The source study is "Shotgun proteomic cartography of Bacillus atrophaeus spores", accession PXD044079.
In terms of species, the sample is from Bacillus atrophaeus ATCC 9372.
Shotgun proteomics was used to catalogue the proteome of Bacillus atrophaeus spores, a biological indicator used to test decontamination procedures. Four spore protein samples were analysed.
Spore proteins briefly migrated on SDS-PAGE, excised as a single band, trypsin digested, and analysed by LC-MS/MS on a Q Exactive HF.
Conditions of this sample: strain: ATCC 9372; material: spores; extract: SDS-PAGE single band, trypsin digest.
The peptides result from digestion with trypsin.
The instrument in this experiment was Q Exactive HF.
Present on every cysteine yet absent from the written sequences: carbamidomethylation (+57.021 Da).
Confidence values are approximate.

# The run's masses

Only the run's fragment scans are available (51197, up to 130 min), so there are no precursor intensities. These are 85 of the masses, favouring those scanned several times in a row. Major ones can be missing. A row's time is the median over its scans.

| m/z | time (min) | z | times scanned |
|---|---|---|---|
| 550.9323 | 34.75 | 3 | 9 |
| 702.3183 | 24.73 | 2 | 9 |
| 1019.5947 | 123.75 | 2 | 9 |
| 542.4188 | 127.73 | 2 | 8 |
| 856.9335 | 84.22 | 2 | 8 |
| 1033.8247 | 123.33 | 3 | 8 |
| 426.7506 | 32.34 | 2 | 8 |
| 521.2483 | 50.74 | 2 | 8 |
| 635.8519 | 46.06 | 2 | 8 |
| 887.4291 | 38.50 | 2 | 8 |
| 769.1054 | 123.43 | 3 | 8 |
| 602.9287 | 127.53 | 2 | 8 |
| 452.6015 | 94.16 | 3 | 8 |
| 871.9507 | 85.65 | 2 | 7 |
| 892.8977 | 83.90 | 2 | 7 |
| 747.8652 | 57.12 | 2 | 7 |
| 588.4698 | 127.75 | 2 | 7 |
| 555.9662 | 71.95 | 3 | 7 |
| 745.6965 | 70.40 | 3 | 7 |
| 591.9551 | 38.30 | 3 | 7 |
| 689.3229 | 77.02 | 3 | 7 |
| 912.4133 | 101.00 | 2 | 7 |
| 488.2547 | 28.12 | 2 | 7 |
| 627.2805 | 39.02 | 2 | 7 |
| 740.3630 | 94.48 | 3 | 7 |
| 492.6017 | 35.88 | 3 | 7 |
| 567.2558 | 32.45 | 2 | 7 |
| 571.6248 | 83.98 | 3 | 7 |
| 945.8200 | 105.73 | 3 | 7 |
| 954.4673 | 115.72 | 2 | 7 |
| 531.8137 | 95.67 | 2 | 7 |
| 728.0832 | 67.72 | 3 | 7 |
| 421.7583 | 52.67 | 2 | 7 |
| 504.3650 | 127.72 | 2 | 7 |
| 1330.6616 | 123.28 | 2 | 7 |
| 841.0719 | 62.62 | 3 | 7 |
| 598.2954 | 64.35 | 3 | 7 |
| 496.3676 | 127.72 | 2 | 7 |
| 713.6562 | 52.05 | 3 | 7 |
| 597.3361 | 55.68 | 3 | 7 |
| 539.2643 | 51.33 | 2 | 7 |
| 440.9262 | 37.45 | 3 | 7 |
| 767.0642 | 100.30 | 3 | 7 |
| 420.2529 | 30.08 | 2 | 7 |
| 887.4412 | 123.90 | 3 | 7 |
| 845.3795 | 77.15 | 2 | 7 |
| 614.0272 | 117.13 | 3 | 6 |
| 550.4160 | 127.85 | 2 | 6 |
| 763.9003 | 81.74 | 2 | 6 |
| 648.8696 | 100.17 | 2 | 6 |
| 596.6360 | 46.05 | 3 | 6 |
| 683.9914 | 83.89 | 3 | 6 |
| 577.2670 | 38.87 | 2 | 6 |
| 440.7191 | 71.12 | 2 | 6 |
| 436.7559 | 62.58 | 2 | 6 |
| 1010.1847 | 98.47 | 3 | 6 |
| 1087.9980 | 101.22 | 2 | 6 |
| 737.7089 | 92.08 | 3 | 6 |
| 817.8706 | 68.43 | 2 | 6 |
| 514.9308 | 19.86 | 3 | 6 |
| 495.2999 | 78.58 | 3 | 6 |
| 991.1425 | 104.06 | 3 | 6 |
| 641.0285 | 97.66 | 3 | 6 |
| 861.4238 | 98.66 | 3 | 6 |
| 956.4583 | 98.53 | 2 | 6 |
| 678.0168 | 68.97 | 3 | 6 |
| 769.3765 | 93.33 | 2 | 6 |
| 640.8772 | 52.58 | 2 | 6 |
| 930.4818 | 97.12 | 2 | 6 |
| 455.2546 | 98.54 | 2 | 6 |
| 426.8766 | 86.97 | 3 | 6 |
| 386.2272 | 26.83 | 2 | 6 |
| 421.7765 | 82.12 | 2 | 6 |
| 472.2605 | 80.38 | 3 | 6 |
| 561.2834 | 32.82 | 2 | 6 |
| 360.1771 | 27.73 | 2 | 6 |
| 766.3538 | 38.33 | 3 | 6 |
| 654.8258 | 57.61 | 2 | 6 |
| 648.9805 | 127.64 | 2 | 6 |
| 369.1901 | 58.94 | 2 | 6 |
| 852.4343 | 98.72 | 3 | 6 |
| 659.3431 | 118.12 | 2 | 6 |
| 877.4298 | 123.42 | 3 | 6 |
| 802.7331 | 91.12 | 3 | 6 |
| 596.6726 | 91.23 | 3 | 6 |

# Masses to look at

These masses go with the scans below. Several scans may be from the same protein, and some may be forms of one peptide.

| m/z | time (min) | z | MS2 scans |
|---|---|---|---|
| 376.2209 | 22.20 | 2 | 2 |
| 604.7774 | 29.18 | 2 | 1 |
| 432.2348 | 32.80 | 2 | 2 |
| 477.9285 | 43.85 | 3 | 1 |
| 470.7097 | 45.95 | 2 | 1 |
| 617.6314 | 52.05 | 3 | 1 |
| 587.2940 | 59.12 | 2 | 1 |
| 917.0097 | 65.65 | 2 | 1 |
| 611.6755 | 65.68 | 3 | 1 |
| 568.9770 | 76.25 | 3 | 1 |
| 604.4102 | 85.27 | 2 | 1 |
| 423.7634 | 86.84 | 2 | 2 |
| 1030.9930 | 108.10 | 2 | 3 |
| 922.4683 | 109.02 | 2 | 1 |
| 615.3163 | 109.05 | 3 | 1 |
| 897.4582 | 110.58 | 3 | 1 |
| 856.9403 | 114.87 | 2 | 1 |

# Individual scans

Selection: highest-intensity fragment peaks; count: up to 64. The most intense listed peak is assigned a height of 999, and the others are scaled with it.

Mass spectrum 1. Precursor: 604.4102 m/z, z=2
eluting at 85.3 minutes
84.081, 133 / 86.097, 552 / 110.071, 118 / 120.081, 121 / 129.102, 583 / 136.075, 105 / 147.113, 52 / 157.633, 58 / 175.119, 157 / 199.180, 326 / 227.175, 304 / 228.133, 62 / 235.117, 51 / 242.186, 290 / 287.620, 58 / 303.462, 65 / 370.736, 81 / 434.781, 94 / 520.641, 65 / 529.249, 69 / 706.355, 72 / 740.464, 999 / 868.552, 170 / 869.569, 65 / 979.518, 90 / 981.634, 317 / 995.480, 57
Leading candidate: IILKPELIIR 90%
From: Transcriptional regulator (BATR1942_01505, A0ABM5LTS6)
Identified fragments: {"imm K-NH3": 84.081, "imm L/I": 86.097, "y1": 175.119, "a2": 199.180, "b2": 227.175, "LK internal": 242.186, "y6²⁺": 370.736, "y7²⁺": 434.781, "y6": 740.464, "y7": 868.552, "y8": 981.634}

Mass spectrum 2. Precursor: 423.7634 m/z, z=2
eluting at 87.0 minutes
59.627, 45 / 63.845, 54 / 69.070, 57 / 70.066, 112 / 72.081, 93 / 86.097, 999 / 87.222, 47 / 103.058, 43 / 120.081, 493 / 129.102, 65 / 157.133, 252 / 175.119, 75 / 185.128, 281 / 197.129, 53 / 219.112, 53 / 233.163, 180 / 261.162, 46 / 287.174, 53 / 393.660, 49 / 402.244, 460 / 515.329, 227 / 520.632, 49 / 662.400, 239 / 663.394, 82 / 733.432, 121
Leading candidate: IAFLGGIR 99%
From: Transcriptional regulator (BATR1942_01505, A0ABM5LTS6)
Identified fragments: {"imm L/I": 86.097, "imm F": 120.081, "a2": 157.133, "y1": 175.119, "b2": 185.128, "AF internal": 219.112, "FL-CO internal": 233.163, "FL internal": 261.162, "y4": 402.244, "y5": 515.329, "y6": 662.400, "y7": 733.432}

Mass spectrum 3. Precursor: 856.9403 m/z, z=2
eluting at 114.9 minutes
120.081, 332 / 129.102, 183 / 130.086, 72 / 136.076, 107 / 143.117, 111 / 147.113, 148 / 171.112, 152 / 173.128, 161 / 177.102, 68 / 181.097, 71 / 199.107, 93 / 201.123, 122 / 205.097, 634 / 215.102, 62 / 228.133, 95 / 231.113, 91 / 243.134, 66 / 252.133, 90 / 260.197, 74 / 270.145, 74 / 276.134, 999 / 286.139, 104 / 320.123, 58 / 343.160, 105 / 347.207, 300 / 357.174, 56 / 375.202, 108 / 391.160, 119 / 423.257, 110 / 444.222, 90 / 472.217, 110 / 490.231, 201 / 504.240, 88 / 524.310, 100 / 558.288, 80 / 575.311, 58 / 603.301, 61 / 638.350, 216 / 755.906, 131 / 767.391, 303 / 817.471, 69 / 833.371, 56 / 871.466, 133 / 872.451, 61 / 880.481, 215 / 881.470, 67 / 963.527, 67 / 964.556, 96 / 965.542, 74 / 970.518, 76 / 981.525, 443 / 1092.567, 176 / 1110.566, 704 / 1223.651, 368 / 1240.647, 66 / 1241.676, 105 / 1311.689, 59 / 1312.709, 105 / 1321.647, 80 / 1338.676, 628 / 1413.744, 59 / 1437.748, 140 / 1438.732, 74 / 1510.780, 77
Leading candidate: FGAVDIETIENTYLK 99%
From: Band 7 domain-containing protein (BATR1942_06930, A0ABM5LX77)
Identified fragments: {"imm F": 120.081, "y1-H2O": 129.102, "y1-NH3": 130.086, "imm Y": 136.076, "AV-CO internal": 143.117, "y1": 147.113, "AV internal": 171.112, "a2": 177.102, "b2": 205.097, "VD internal": 215.102, "GAV internal": 228.133, "IE internal": 243.134, "y2": 260.197, "b3": 276.134, "AVD internal": 286.139, "GAVD internal": 343.160, "a4": 347.207, "IEN internal": 357.174, "b4": 375.202, "y3": 423.257, "b5-H2O": 472.217, "b5": 490.231, "y4": 524.310, "y5": 638.350, "y6": 767.391, "y7": 880.481, "y8": 981.525, "y9": 1110.566, "y10": 1223.651, "y11-NH3": 1321.647, "y11": 1338.676, "y12": 1437.748}

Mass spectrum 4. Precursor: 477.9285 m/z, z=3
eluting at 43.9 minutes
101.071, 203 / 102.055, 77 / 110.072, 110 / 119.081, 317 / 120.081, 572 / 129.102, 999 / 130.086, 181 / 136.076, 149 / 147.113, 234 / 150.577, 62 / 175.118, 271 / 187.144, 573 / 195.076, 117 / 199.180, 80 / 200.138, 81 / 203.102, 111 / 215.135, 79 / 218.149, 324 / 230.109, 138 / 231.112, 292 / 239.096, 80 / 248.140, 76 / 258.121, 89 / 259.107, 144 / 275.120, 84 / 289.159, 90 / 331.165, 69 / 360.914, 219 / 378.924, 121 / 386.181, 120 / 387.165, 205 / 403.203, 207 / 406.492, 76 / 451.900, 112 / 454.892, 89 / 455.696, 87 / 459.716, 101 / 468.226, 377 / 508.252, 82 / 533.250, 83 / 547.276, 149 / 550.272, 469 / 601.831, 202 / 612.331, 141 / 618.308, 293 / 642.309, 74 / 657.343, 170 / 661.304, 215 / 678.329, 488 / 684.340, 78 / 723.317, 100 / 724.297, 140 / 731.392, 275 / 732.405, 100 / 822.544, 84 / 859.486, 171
Leading candidate: TQTEIKIAEAEAK 99%
From: Band 7 domain-containing protein (BATR1942_06930, A0ABM5LX77)
Identified fragments: {"imm Q": 101.071, "imm E": 102.055, "y1-H2O": 129.102, "y1-NH3": 130.086, "y1": 147.113, "y2-H2O": 200.138, "y2": 218.149, "b2": 230.109, "b3": 331.165, "y5": 547.276, "y11²⁺": 601.831, "y6": 618.308, "y12-NH3²⁺": 657.343, "y7": 731.392, "y8": 859.486}

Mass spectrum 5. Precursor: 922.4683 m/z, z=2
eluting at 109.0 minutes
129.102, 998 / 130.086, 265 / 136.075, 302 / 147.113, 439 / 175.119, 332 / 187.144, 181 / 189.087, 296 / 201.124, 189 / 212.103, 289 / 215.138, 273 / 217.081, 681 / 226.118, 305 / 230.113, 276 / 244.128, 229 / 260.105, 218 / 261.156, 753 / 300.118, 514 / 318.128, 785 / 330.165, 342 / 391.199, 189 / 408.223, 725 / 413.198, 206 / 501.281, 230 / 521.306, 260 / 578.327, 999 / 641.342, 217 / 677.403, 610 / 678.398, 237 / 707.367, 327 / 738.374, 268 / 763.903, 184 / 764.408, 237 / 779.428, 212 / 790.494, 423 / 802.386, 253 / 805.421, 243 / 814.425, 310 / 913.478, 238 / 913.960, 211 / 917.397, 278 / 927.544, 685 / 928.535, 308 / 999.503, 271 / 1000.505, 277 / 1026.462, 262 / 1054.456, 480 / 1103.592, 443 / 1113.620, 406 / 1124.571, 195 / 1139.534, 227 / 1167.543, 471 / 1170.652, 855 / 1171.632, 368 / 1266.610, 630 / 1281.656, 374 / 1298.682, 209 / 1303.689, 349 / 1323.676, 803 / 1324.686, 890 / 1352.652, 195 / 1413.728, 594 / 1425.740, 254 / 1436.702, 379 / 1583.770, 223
Leading candidate: SETLDQGWHLVGLFNK 99%
From: Band 7 domain-containing protein (BATR1942_06930, A0ABM5LX77)
Identified fragments: {"y1-H2O": 129.102, "y1-NH3": 130.086, "y1": 147.113, "TL-CO internal": 187.144, "a2": 189.087, "TL internal": 215.138, "b2": 217.081, "y2-NH3": 244.128, "y2": 261.156, "b3-H2O": 300.118, "b3": 318.128, "TLD internal": 330.165, "y3-NH3": 391.199, "y3": 408.223, "b4-H2O": 413.198, "y4": 521.306, "y5": 578.327, "y11-NH3²⁺": 641.342, "y6": 677.403, "y12²⁺": 707.367, "y13²⁺": 763.903, "y13²⁺+i": 764.408, "y14-H2O²⁺": 805.421, "y14²⁺": 814.425, "p-NH3²⁺": 913.960, "b8": 917.397, "y8": 927.544, "a9": 1026.462, "b9": 1054.456, "y9": 1113.620, "b10": 1167.543, "y10": 1170.652, "b11": 1266.610, "y11-NH3": 1281.656, "y11": 1298.682, "y12": 1413.728, "b13": 1436.702, "b14": 1583.770}

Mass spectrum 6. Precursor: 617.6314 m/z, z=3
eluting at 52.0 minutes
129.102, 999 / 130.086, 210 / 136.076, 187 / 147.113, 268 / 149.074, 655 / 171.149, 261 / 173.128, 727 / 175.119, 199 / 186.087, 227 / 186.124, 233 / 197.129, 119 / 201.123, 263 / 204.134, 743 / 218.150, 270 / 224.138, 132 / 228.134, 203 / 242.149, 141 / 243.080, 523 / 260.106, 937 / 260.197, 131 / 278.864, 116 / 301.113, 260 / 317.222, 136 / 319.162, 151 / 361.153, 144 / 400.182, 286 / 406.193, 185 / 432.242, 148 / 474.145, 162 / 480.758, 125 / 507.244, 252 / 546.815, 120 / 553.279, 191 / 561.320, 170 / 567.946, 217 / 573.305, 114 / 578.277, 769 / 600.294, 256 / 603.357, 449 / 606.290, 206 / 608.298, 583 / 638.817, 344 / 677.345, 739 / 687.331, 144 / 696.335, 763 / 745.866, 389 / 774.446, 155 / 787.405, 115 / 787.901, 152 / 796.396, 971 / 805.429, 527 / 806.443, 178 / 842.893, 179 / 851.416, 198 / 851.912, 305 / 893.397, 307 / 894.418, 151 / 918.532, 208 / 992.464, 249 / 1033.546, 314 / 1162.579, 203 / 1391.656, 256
Leading candidate: MQTVDNEDIKVATSDGK 99%
From: Band 7 domain-containing protein (BATR1942_06930, A0ABM5LX77)
Identified fragments: {"y1-H2O": 129.102, "y1-NH3": 130.086, "y1": 147.113, "TV-CO internal": 173.128, "y2-H2O": 186.124, "TV internal": 201.123, "y2": 204.134, "b2-NH3": 243.080, "b2": 260.106, "y3": 319.162, "b3": 361.153, "y4": 406.193, "DNED internal": 474.145, "y5": 507.244, "y6": 578.277, "y12²⁺": 638.817, "y7": 677.345, "y13-H2O²⁺": 687.331, "y13²⁺": 696.335, "y14²⁺": 745.866, "y15²⁺": 796.396, "y8": 805.429, "y16-H2O²⁺": 851.416, "y16-NH3²⁺": 851.912, "y9": 918.532, "y10": 1033.546, "y11": 1162.579, "y13": 1391.656}

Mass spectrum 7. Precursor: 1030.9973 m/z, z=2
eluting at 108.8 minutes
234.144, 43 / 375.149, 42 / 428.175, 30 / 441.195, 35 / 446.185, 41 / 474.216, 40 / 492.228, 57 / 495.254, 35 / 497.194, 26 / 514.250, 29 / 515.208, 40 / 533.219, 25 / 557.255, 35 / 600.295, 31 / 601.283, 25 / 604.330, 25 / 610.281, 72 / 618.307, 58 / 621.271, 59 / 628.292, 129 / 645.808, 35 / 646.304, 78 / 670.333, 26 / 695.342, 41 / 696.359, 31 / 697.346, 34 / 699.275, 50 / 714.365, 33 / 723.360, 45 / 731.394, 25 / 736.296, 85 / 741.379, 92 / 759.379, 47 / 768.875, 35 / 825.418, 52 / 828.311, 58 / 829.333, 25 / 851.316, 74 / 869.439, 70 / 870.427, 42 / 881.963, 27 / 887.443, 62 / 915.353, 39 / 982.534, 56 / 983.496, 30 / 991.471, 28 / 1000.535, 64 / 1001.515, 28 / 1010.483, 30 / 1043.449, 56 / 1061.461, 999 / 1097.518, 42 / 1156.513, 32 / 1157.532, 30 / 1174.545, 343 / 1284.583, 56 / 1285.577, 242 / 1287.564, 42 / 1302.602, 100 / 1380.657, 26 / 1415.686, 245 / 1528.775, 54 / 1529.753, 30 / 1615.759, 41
Leading candidate: ATGTDSLLQLPLDDEEESK 99%
From: Band 7 domain-containing protein (BATR1942_06930, A0ABM5LX77)
Identified fragments: {"y2": 234.144, "TGTD internal": 375.149, "b5-H2O": 428.175, "PLDD internal": 441.195, "b5": 446.185, "y4-H2O": 474.216, "y4": 492.228, "b6-H2O": 515.208, "b6": 533.219, "a7": 618.307, "y5": 621.271, "b7-H2O": 628.292, "b7": 646.304, "a8": 731.394, "y6": 736.296, "b8-H2O": 741.379, "b8": 759.379, "y7": 851.316, "b9-H2O": 869.439, "b9-NH3": 870.427, "b9": 887.443, "b10-NH3": 983.496, "b10": 1000.535, "y9-H2O": 1043.449, "y9": 1061.461, "y10": 1174.545, "y11-H2O": 1284.583, "y11-NH3": 1285.577, "y11": 1302.602, "y12": 1415.686, "y13": 1528.775}

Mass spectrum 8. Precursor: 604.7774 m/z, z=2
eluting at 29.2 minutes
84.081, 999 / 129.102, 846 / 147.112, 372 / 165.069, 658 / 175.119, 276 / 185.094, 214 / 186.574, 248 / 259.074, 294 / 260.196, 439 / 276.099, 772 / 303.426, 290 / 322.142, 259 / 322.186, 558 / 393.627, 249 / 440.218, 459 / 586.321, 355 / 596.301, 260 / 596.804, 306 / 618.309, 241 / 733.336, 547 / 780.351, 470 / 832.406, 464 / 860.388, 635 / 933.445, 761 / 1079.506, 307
Leading candidate: M[Oxidation]QTVDNEDIK 99%
From: Band 7 domain-containing protein (BATR1942_06930, A0ABM5LX77)
Identified fragments: {"imm K-NH3": 84.081, "y1-H2O": 129.102, "y1": 147.112, "b2-NH3": 259.074, "y2": 260.196, "b2": 276.099, "y5": 618.309, "y6": 733.336, "y7": 832.406, "y8": 933.445}

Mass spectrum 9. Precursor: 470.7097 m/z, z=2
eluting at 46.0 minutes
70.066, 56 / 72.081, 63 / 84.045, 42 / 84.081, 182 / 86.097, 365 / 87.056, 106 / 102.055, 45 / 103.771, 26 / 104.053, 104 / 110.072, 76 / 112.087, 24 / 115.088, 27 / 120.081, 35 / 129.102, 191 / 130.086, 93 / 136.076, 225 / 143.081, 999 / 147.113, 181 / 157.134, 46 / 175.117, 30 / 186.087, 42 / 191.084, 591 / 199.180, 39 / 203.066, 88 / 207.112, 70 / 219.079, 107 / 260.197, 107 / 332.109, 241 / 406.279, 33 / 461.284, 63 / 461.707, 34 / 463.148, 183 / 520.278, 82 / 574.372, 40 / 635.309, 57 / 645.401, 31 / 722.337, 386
Leading candidate: SMSDEMIK 99%
From: Band 7 domain-containing protein (BATR1942_06930, A0ABM5LX77)
Identified fragments: {"imm E-H2O": 84.045, "imm K-NH3": 84.081, "imm L/I": 86.097, "imm E": 102.055, "imm M": 104.053, "y1-H2O": 129.102, "y1-NH3": 130.086, "y1": 147.113, "a2": 191.084, "SD internal": 203.066, "b2": 219.079, "y2": 260.197, "SDE internal": 332.109, "p-H2O²⁺": 461.707, "MSDE internal": 463.148, "y4": 520.278, "y5": 635.309, "y6": 722.337}

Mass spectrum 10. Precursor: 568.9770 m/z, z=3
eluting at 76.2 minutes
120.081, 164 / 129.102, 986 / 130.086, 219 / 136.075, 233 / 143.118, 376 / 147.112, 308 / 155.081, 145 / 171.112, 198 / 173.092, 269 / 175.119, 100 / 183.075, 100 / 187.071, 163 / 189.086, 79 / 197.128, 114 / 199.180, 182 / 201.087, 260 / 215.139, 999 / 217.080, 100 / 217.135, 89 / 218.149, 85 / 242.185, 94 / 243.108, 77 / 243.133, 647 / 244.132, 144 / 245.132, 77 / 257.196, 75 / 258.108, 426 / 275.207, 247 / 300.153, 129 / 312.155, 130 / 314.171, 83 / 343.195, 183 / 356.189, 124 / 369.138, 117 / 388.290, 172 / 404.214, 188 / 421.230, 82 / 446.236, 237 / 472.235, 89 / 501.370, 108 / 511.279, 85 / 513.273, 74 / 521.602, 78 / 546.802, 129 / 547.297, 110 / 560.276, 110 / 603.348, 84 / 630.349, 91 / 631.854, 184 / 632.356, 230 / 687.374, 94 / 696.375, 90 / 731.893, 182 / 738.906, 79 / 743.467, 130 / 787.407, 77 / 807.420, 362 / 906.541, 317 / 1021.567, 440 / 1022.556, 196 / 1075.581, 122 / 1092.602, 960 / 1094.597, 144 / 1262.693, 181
Leading candidate: IEAEGIADYNQIIKK 99%
From: Band 7 domain-containing protein (BATR1942_06930, A0ABM5LX77)
Identified fragments: {"y1-H2O": 129.102, "y1-NH3": 130.086, "imm Y": 136.075, "GI-CO internal": 143.118, "y1": 147.112, "GI internal": 171.112, "EA-CO internal": 173.092, "EA-H2O internal": 183.075, "EG internal": 187.071, "EA internal": 201.087, "a2": 215.139, "IK internal": 242.185, "NQ internal": 243.108, "b2": 243.133, "y2-H2O": 257.196, "AEG internal": 258.108, "y2": 275.207, "EGI internal": 300.153, "b3": 314.171, "NQI internal": 356.189, "y3": 388.290, "y4": 501.370, "y8²⁺": 511.279, "y9²⁺": 546.802, "y10²⁺": 603.348, "y11²⁺": 631.854, "y11²⁺+i": 632.356, "y12-H2O²⁺": 687.374, "y12²⁺": 696.375, "y13²⁺": 731.893, "y6": 743.467, "y14-H2O²⁺": 787.407, "y7": 906.541, "y8": 1021.567, "y9-NH3": 1075.581, "y9": 1092.602, "y11": 1262.693}

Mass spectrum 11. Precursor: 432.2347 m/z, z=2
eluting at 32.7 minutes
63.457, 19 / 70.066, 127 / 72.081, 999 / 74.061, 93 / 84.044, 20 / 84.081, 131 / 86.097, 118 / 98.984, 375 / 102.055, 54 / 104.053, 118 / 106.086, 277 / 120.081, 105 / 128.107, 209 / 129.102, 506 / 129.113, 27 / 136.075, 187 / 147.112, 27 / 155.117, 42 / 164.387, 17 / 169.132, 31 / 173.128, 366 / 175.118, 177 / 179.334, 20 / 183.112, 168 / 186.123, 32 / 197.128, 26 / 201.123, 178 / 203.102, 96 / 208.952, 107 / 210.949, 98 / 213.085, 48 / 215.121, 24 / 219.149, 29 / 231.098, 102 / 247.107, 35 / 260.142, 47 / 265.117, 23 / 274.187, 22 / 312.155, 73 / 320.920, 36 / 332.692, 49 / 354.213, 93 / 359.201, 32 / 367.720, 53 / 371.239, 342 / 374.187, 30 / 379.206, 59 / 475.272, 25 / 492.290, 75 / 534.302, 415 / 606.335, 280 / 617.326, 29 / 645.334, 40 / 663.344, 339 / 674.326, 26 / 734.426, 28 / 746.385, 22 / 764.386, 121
Leading candidate: VTEYPVR 99%
From: Band 7 domain-containing protein (BATR1942_06930, A0ABM5LX77)
Identified fragments: {"imm P": 70.066, "imm V": 72.081, "imm T": 74.061, "imm E-H2O": 84.044, "imm E": 102.055, "imm R": 129.113, "imm Y": 136.075, "PV-CO internal": 169.132, "a2": 173.128, "y1": 175.118, "b2-H2O": 183.112, "PV internal": 197.128, "b2": 201.123, "TE-CO internal": 203.102, "TE-H2O internal": 213.085, "TE internal": 231.098, "y2": 274.187, "b3-H2O": 312.155, "y3-NH3": 354.213, "y3": 371.239, "y6-NH3²⁺": 374.187, "y4": 534.302, "y5-H2O": 645.334, "y5": 663.344, "y6-H2O": 746.385, "y6": 764.386}

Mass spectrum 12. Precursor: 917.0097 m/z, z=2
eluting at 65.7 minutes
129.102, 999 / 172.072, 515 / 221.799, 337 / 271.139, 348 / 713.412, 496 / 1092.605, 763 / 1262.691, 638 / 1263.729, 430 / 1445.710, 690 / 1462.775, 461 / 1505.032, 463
Leading candidate: KIEAEGIADYNQIIKK 90%
From: Band 7 domain-containing protein (BATR1942_06930, A0ABM5LX77)
Identified fragments: {"y1-H2O": 129.102, "y9": 1092.605, "y11": 1262.691, "b13": 1445.710, "y13": 1462.775}

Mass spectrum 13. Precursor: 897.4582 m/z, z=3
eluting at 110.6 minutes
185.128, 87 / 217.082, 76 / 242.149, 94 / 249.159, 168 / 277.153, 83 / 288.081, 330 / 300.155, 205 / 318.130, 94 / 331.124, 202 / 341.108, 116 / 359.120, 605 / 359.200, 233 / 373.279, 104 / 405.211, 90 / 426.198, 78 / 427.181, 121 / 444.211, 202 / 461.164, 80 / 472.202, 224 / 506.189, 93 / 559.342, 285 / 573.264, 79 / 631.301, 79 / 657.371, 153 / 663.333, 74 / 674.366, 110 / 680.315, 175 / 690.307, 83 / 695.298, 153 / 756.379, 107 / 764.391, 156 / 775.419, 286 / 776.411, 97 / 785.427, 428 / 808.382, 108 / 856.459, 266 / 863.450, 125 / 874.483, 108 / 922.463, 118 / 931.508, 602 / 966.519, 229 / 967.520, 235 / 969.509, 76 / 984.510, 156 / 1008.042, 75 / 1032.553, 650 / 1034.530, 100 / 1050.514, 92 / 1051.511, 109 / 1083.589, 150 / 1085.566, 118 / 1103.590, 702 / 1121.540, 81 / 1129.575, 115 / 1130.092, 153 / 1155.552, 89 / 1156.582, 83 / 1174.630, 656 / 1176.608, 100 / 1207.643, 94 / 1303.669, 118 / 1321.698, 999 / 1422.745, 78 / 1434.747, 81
Leading candidate: SETLDQ[Deamidated]GWHLVGLFNKVTEYPVR via the M+1 peak 45% or SETLDQGWHLVGLFN[Deamidated]KVTEYPVR via the M+1 peak 5% or SETLDQGWHLVGLFNKVTEYPVR via the M+2 peak 5%
A deamidated peptide is hard to tell from a heavier isotope of the unmodified one.
From: Band 7 domain-containing protein (BATR1942_06930, A0ABM5LX77), if the peptide is right
Identified fragments for the first candidate: {"b2": 217.082, "b3": 318.130, "y11-H2O²⁺": 674.366, "y6": 764.391, "y7": 863.450, "y17²⁺": 1008.042, "y19²⁺": 1130.092}

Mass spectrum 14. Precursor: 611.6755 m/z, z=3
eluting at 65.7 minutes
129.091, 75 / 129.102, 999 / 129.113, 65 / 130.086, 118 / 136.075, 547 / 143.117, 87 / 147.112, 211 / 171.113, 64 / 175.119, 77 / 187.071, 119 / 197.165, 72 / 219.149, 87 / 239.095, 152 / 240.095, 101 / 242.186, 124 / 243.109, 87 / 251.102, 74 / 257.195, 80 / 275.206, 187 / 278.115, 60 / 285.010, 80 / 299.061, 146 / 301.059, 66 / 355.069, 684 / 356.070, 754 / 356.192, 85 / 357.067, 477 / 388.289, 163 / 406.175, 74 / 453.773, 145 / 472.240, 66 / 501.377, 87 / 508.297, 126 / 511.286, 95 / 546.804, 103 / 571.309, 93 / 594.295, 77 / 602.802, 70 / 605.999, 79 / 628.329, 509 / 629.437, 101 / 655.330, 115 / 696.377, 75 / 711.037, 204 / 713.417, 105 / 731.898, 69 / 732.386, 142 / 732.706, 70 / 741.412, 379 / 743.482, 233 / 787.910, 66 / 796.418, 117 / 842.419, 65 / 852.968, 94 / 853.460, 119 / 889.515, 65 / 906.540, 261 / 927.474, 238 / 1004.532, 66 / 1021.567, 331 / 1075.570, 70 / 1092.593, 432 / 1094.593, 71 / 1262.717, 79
Compared with scan 10, this peptide measures about 128.10 Da heavier. Recurring here: scan 10's y7, y8, y8²⁺, y9, y9²⁺, y11, y12²⁺ and y13²⁺.
Leading candidate: KIEAEGIADYNQIIKK 99%
From: Band 7 domain-containing protein (BATR1942_06930, A0ABM5LX77)
Identified fragments: {"y1-H2O": 129.102, "y1-NH3": 130.086, "imm Y": 136.075, "GI-CO internal": 143.117, "y1": 147.112, "GI internal": 171.113, "EG internal": 187.071, "b2": 242.186, "NQ internal": 243.109, "y2-H2O": 257.195, "y2": 275.206, "YN internal": 278.115, "NQI internal": 356.192, "y3": 388.289, "YNQ internal": 406.175, "y7²⁺": 453.773, "y4": 501.377, "y8²⁺": 511.286, "y9²⁺": 546.804, "b5": 571.309, "b11²⁺": 602.802, "p-NH3³⁺": 605.999, "b6": 628.329, "y5": 629.437, "y12²⁺": 696.377, "a7": 713.417, "y13²⁺": 731.898, "b7": 741.412, "y6": 743.482, "y14-NH3²⁺": 787.910, "y14²⁺": 796.418, "y15²⁺": 852.968, "y7-NH3": 889.515, "y7": 906.540, "b9": 927.474, "y8-NH3": 1004.532, "y8": 1021.567, "y9-NH3": 1075.570, "y9": 1092.593, "y11": 1262.717}

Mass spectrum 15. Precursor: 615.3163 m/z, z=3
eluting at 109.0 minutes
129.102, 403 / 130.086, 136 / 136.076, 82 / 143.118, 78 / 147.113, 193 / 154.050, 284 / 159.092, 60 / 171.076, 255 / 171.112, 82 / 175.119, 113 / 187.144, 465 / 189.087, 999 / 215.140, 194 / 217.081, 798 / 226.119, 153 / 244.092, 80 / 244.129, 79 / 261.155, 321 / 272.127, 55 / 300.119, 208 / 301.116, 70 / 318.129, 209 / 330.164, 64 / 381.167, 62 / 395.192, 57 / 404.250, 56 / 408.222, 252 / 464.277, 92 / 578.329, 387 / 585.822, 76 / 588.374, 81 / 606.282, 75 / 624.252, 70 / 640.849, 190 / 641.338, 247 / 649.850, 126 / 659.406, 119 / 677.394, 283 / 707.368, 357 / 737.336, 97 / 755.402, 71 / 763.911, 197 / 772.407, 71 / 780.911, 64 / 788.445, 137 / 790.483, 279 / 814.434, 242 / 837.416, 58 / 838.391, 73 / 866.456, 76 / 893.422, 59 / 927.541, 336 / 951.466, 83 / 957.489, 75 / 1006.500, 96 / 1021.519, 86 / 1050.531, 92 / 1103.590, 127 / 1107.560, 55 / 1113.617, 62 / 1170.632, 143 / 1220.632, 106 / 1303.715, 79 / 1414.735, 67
Same neutral mass as scan 5, at another charge and at about the same time. The peaks in common include scan 5's y5, y6, y8, y9, y10, y12²⁺, y13²⁺ and y14²⁺.
Leading candidate: SETLDQGWHLVGLFNK 99%
From: Band 7 domain-containing protein (BATR1942_06930, A0ABM5LX77)
Identified fragments: {"y1-H2O": 129.102, "y1-NH3": 130.086, "y1": 147.113, "imm W": 159.092, "TL-CO internal": 187.144, "a2": 189.087, "TL internal": 215.140, "b2": 217.081, "DQ internal": 244.092, "y2-NH3": 244.129, "y2": 261.155, "b3-H2O": 300.119, "DQG internal": 301.116, "b3": 318.129, "TLD internal": 330.164, "GWH internal": 381.167, "y3": 408.222, "y8²⁺": 464.277, "y5": 578.329, "y10²⁺": 585.822, "y11-NH3²⁺": 641.338, "y11²⁺": 649.850, "y6": 677.394, "y12²⁺": 707.368, "y13-NH3²⁺": 755.402, "y13²⁺": 763.911, "y7": 790.483, "y14²⁺": 814.434, "y8": 927.541, "y9": 1113.617, "y10": 1170.632}
Probably mixed in: IGIEQSLTDVEAALKEK [z=3] - b2 171.112, y3 404.250, y5 588.374, y6 659.406, y7 788.445, b9 957.489, y10 1103.590, y12 1303.715

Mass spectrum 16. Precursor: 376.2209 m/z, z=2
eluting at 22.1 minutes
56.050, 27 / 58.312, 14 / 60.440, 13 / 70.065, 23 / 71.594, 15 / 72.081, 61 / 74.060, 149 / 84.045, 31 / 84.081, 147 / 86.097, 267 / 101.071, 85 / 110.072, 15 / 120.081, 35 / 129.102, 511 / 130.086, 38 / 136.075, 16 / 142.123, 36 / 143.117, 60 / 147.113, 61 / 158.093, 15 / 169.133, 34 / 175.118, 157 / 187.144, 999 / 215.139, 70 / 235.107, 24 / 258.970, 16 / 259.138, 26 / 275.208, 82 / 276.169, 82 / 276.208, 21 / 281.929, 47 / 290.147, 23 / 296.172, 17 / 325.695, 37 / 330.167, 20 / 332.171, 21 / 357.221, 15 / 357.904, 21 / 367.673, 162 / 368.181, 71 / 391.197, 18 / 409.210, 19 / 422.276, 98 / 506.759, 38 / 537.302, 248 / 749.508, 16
Leading candidate: no confident match

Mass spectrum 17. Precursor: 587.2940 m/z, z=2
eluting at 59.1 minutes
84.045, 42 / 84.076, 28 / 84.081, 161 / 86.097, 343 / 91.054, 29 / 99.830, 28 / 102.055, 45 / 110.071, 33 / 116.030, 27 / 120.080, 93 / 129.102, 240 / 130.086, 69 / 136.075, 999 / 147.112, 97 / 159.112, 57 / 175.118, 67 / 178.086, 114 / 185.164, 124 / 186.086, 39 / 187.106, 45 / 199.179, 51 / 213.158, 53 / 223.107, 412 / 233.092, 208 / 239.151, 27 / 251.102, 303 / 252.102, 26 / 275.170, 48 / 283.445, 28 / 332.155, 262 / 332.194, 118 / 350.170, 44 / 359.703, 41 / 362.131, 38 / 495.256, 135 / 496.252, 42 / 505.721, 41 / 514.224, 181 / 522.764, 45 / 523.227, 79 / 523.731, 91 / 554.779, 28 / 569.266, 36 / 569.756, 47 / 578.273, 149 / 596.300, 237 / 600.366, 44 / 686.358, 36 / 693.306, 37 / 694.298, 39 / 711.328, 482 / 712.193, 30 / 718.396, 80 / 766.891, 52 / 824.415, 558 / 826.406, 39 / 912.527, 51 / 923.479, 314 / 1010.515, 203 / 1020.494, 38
Leading candidate: YSVIDTYGQK 99%
From: Band 7 domain-containing protein (BATR1942_06930, A0ABM5LX77)
Identified fragments: {"imm Q-NH3": 84.045, "imm K-NH3": 84.081, "imm L/I": 86.097, "y1-H2O": 129.102, "y1-NH3": 130.086, "imm Y": 136.075, "y1": 147.112, "SV-CO internal": 159.112, "VI-CO internal": 185.164, "GQ internal": 186.086, "SV internal": 187.106, "VI internal": 213.158, "a2": 223.107, "b2-H2O": 233.092, "b2": 251.102, "y2": 275.170, "b3-H2O": 332.155, "y3": 332.194, "b3": 350.170, "y4": 495.256, "b5": 578.273, "y5": 596.300, "y6-NH3": 694.298, "y6": 711.328, "y7": 824.415, "y8": 923.479, "y9": 1010.515}

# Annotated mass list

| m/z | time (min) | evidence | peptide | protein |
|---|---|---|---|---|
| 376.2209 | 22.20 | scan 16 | unlabelled | - |
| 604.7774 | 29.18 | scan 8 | M[Oxidation]QTVDNEDIK | Band 7 domain-containing protein (A0ABM5LX77) |
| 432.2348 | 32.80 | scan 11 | VTEYPVR | Band 7 domain-containing protein (A0ABM5LX77) |
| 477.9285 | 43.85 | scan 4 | TQTEIKIAEAEAK | Band 7 domain-containing protein (A0ABM5LX77) |
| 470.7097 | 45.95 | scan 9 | SMSDEMIK | Band 7 domain-containing protein (A0ABM5LX77) |
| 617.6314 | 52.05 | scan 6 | MQTVDNEDIKVATSDGK | Band 7 domain-containing protein (A0ABM5LX77) |
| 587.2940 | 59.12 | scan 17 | YSVIDTYGQK | Band 7 domain-containing protein (A0ABM5LX77) |
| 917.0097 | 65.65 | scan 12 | KIEAEGIADYNQIIKK | Band 7 domain-containing protein (A0ABM5LX77) |
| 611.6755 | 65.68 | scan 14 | KIEAEGIADYNQIIKK | Band 7 domain-containing protein (A0ABM5LX77) |
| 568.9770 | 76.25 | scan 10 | IEAEGIADYNQIIKK | Band 7 domain-containing protein (A0ABM5LX77) |
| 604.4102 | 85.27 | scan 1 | IILKPELIIR | Transcriptional regulator (A0ABM5LTS6) |
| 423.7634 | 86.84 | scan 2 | IAFLGGIR | Transcriptional regulator (A0ABM5LTS6) |
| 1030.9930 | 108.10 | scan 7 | ATGTDSLLQLPLDDEEESK | Band 7 domain-containing protein (A0ABM5LX77) |
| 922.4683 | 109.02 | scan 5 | SETLDQGWHLVGLFNK | Band 7 domain-containing protein (A0ABM5LX77) |
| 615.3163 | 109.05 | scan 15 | SETLDQGWHLVGLFNK | Band 7 domain-containing protein (A0ABM5LX77) |
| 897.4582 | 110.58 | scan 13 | SETLDQ[Deamidated]GWHLVGLFNKVTEYPVR via the M+1 peak (only a guess) | Band 7 domain-containing protein (A0ABM5LX77), if the peptide is right |
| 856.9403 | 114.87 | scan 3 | FGAVDIETIENTYLK | Band 7 domain-containing protein (A0ABM5LX77) |

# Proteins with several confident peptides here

- Scans 1 and 2: 2 peptides of Transcriptional regulator (BATR1942_01505, A0ABM5LTS6). These scans cover residues 187-194 and 325-334 of its 337 residues.
- Scans 3, 4, 5, 6, 7, 8, 9, 10, 11, 12, 14, 15 and 17: 11 peptides of Band 7 domain-containing protein (BATR1942_06930, A0ABM5LX77). These scans cover residues 53-92, 116-130, 144-153, 207-219, 222-245 and 259-277 of its 277 residues. Scan 13 may belong here too.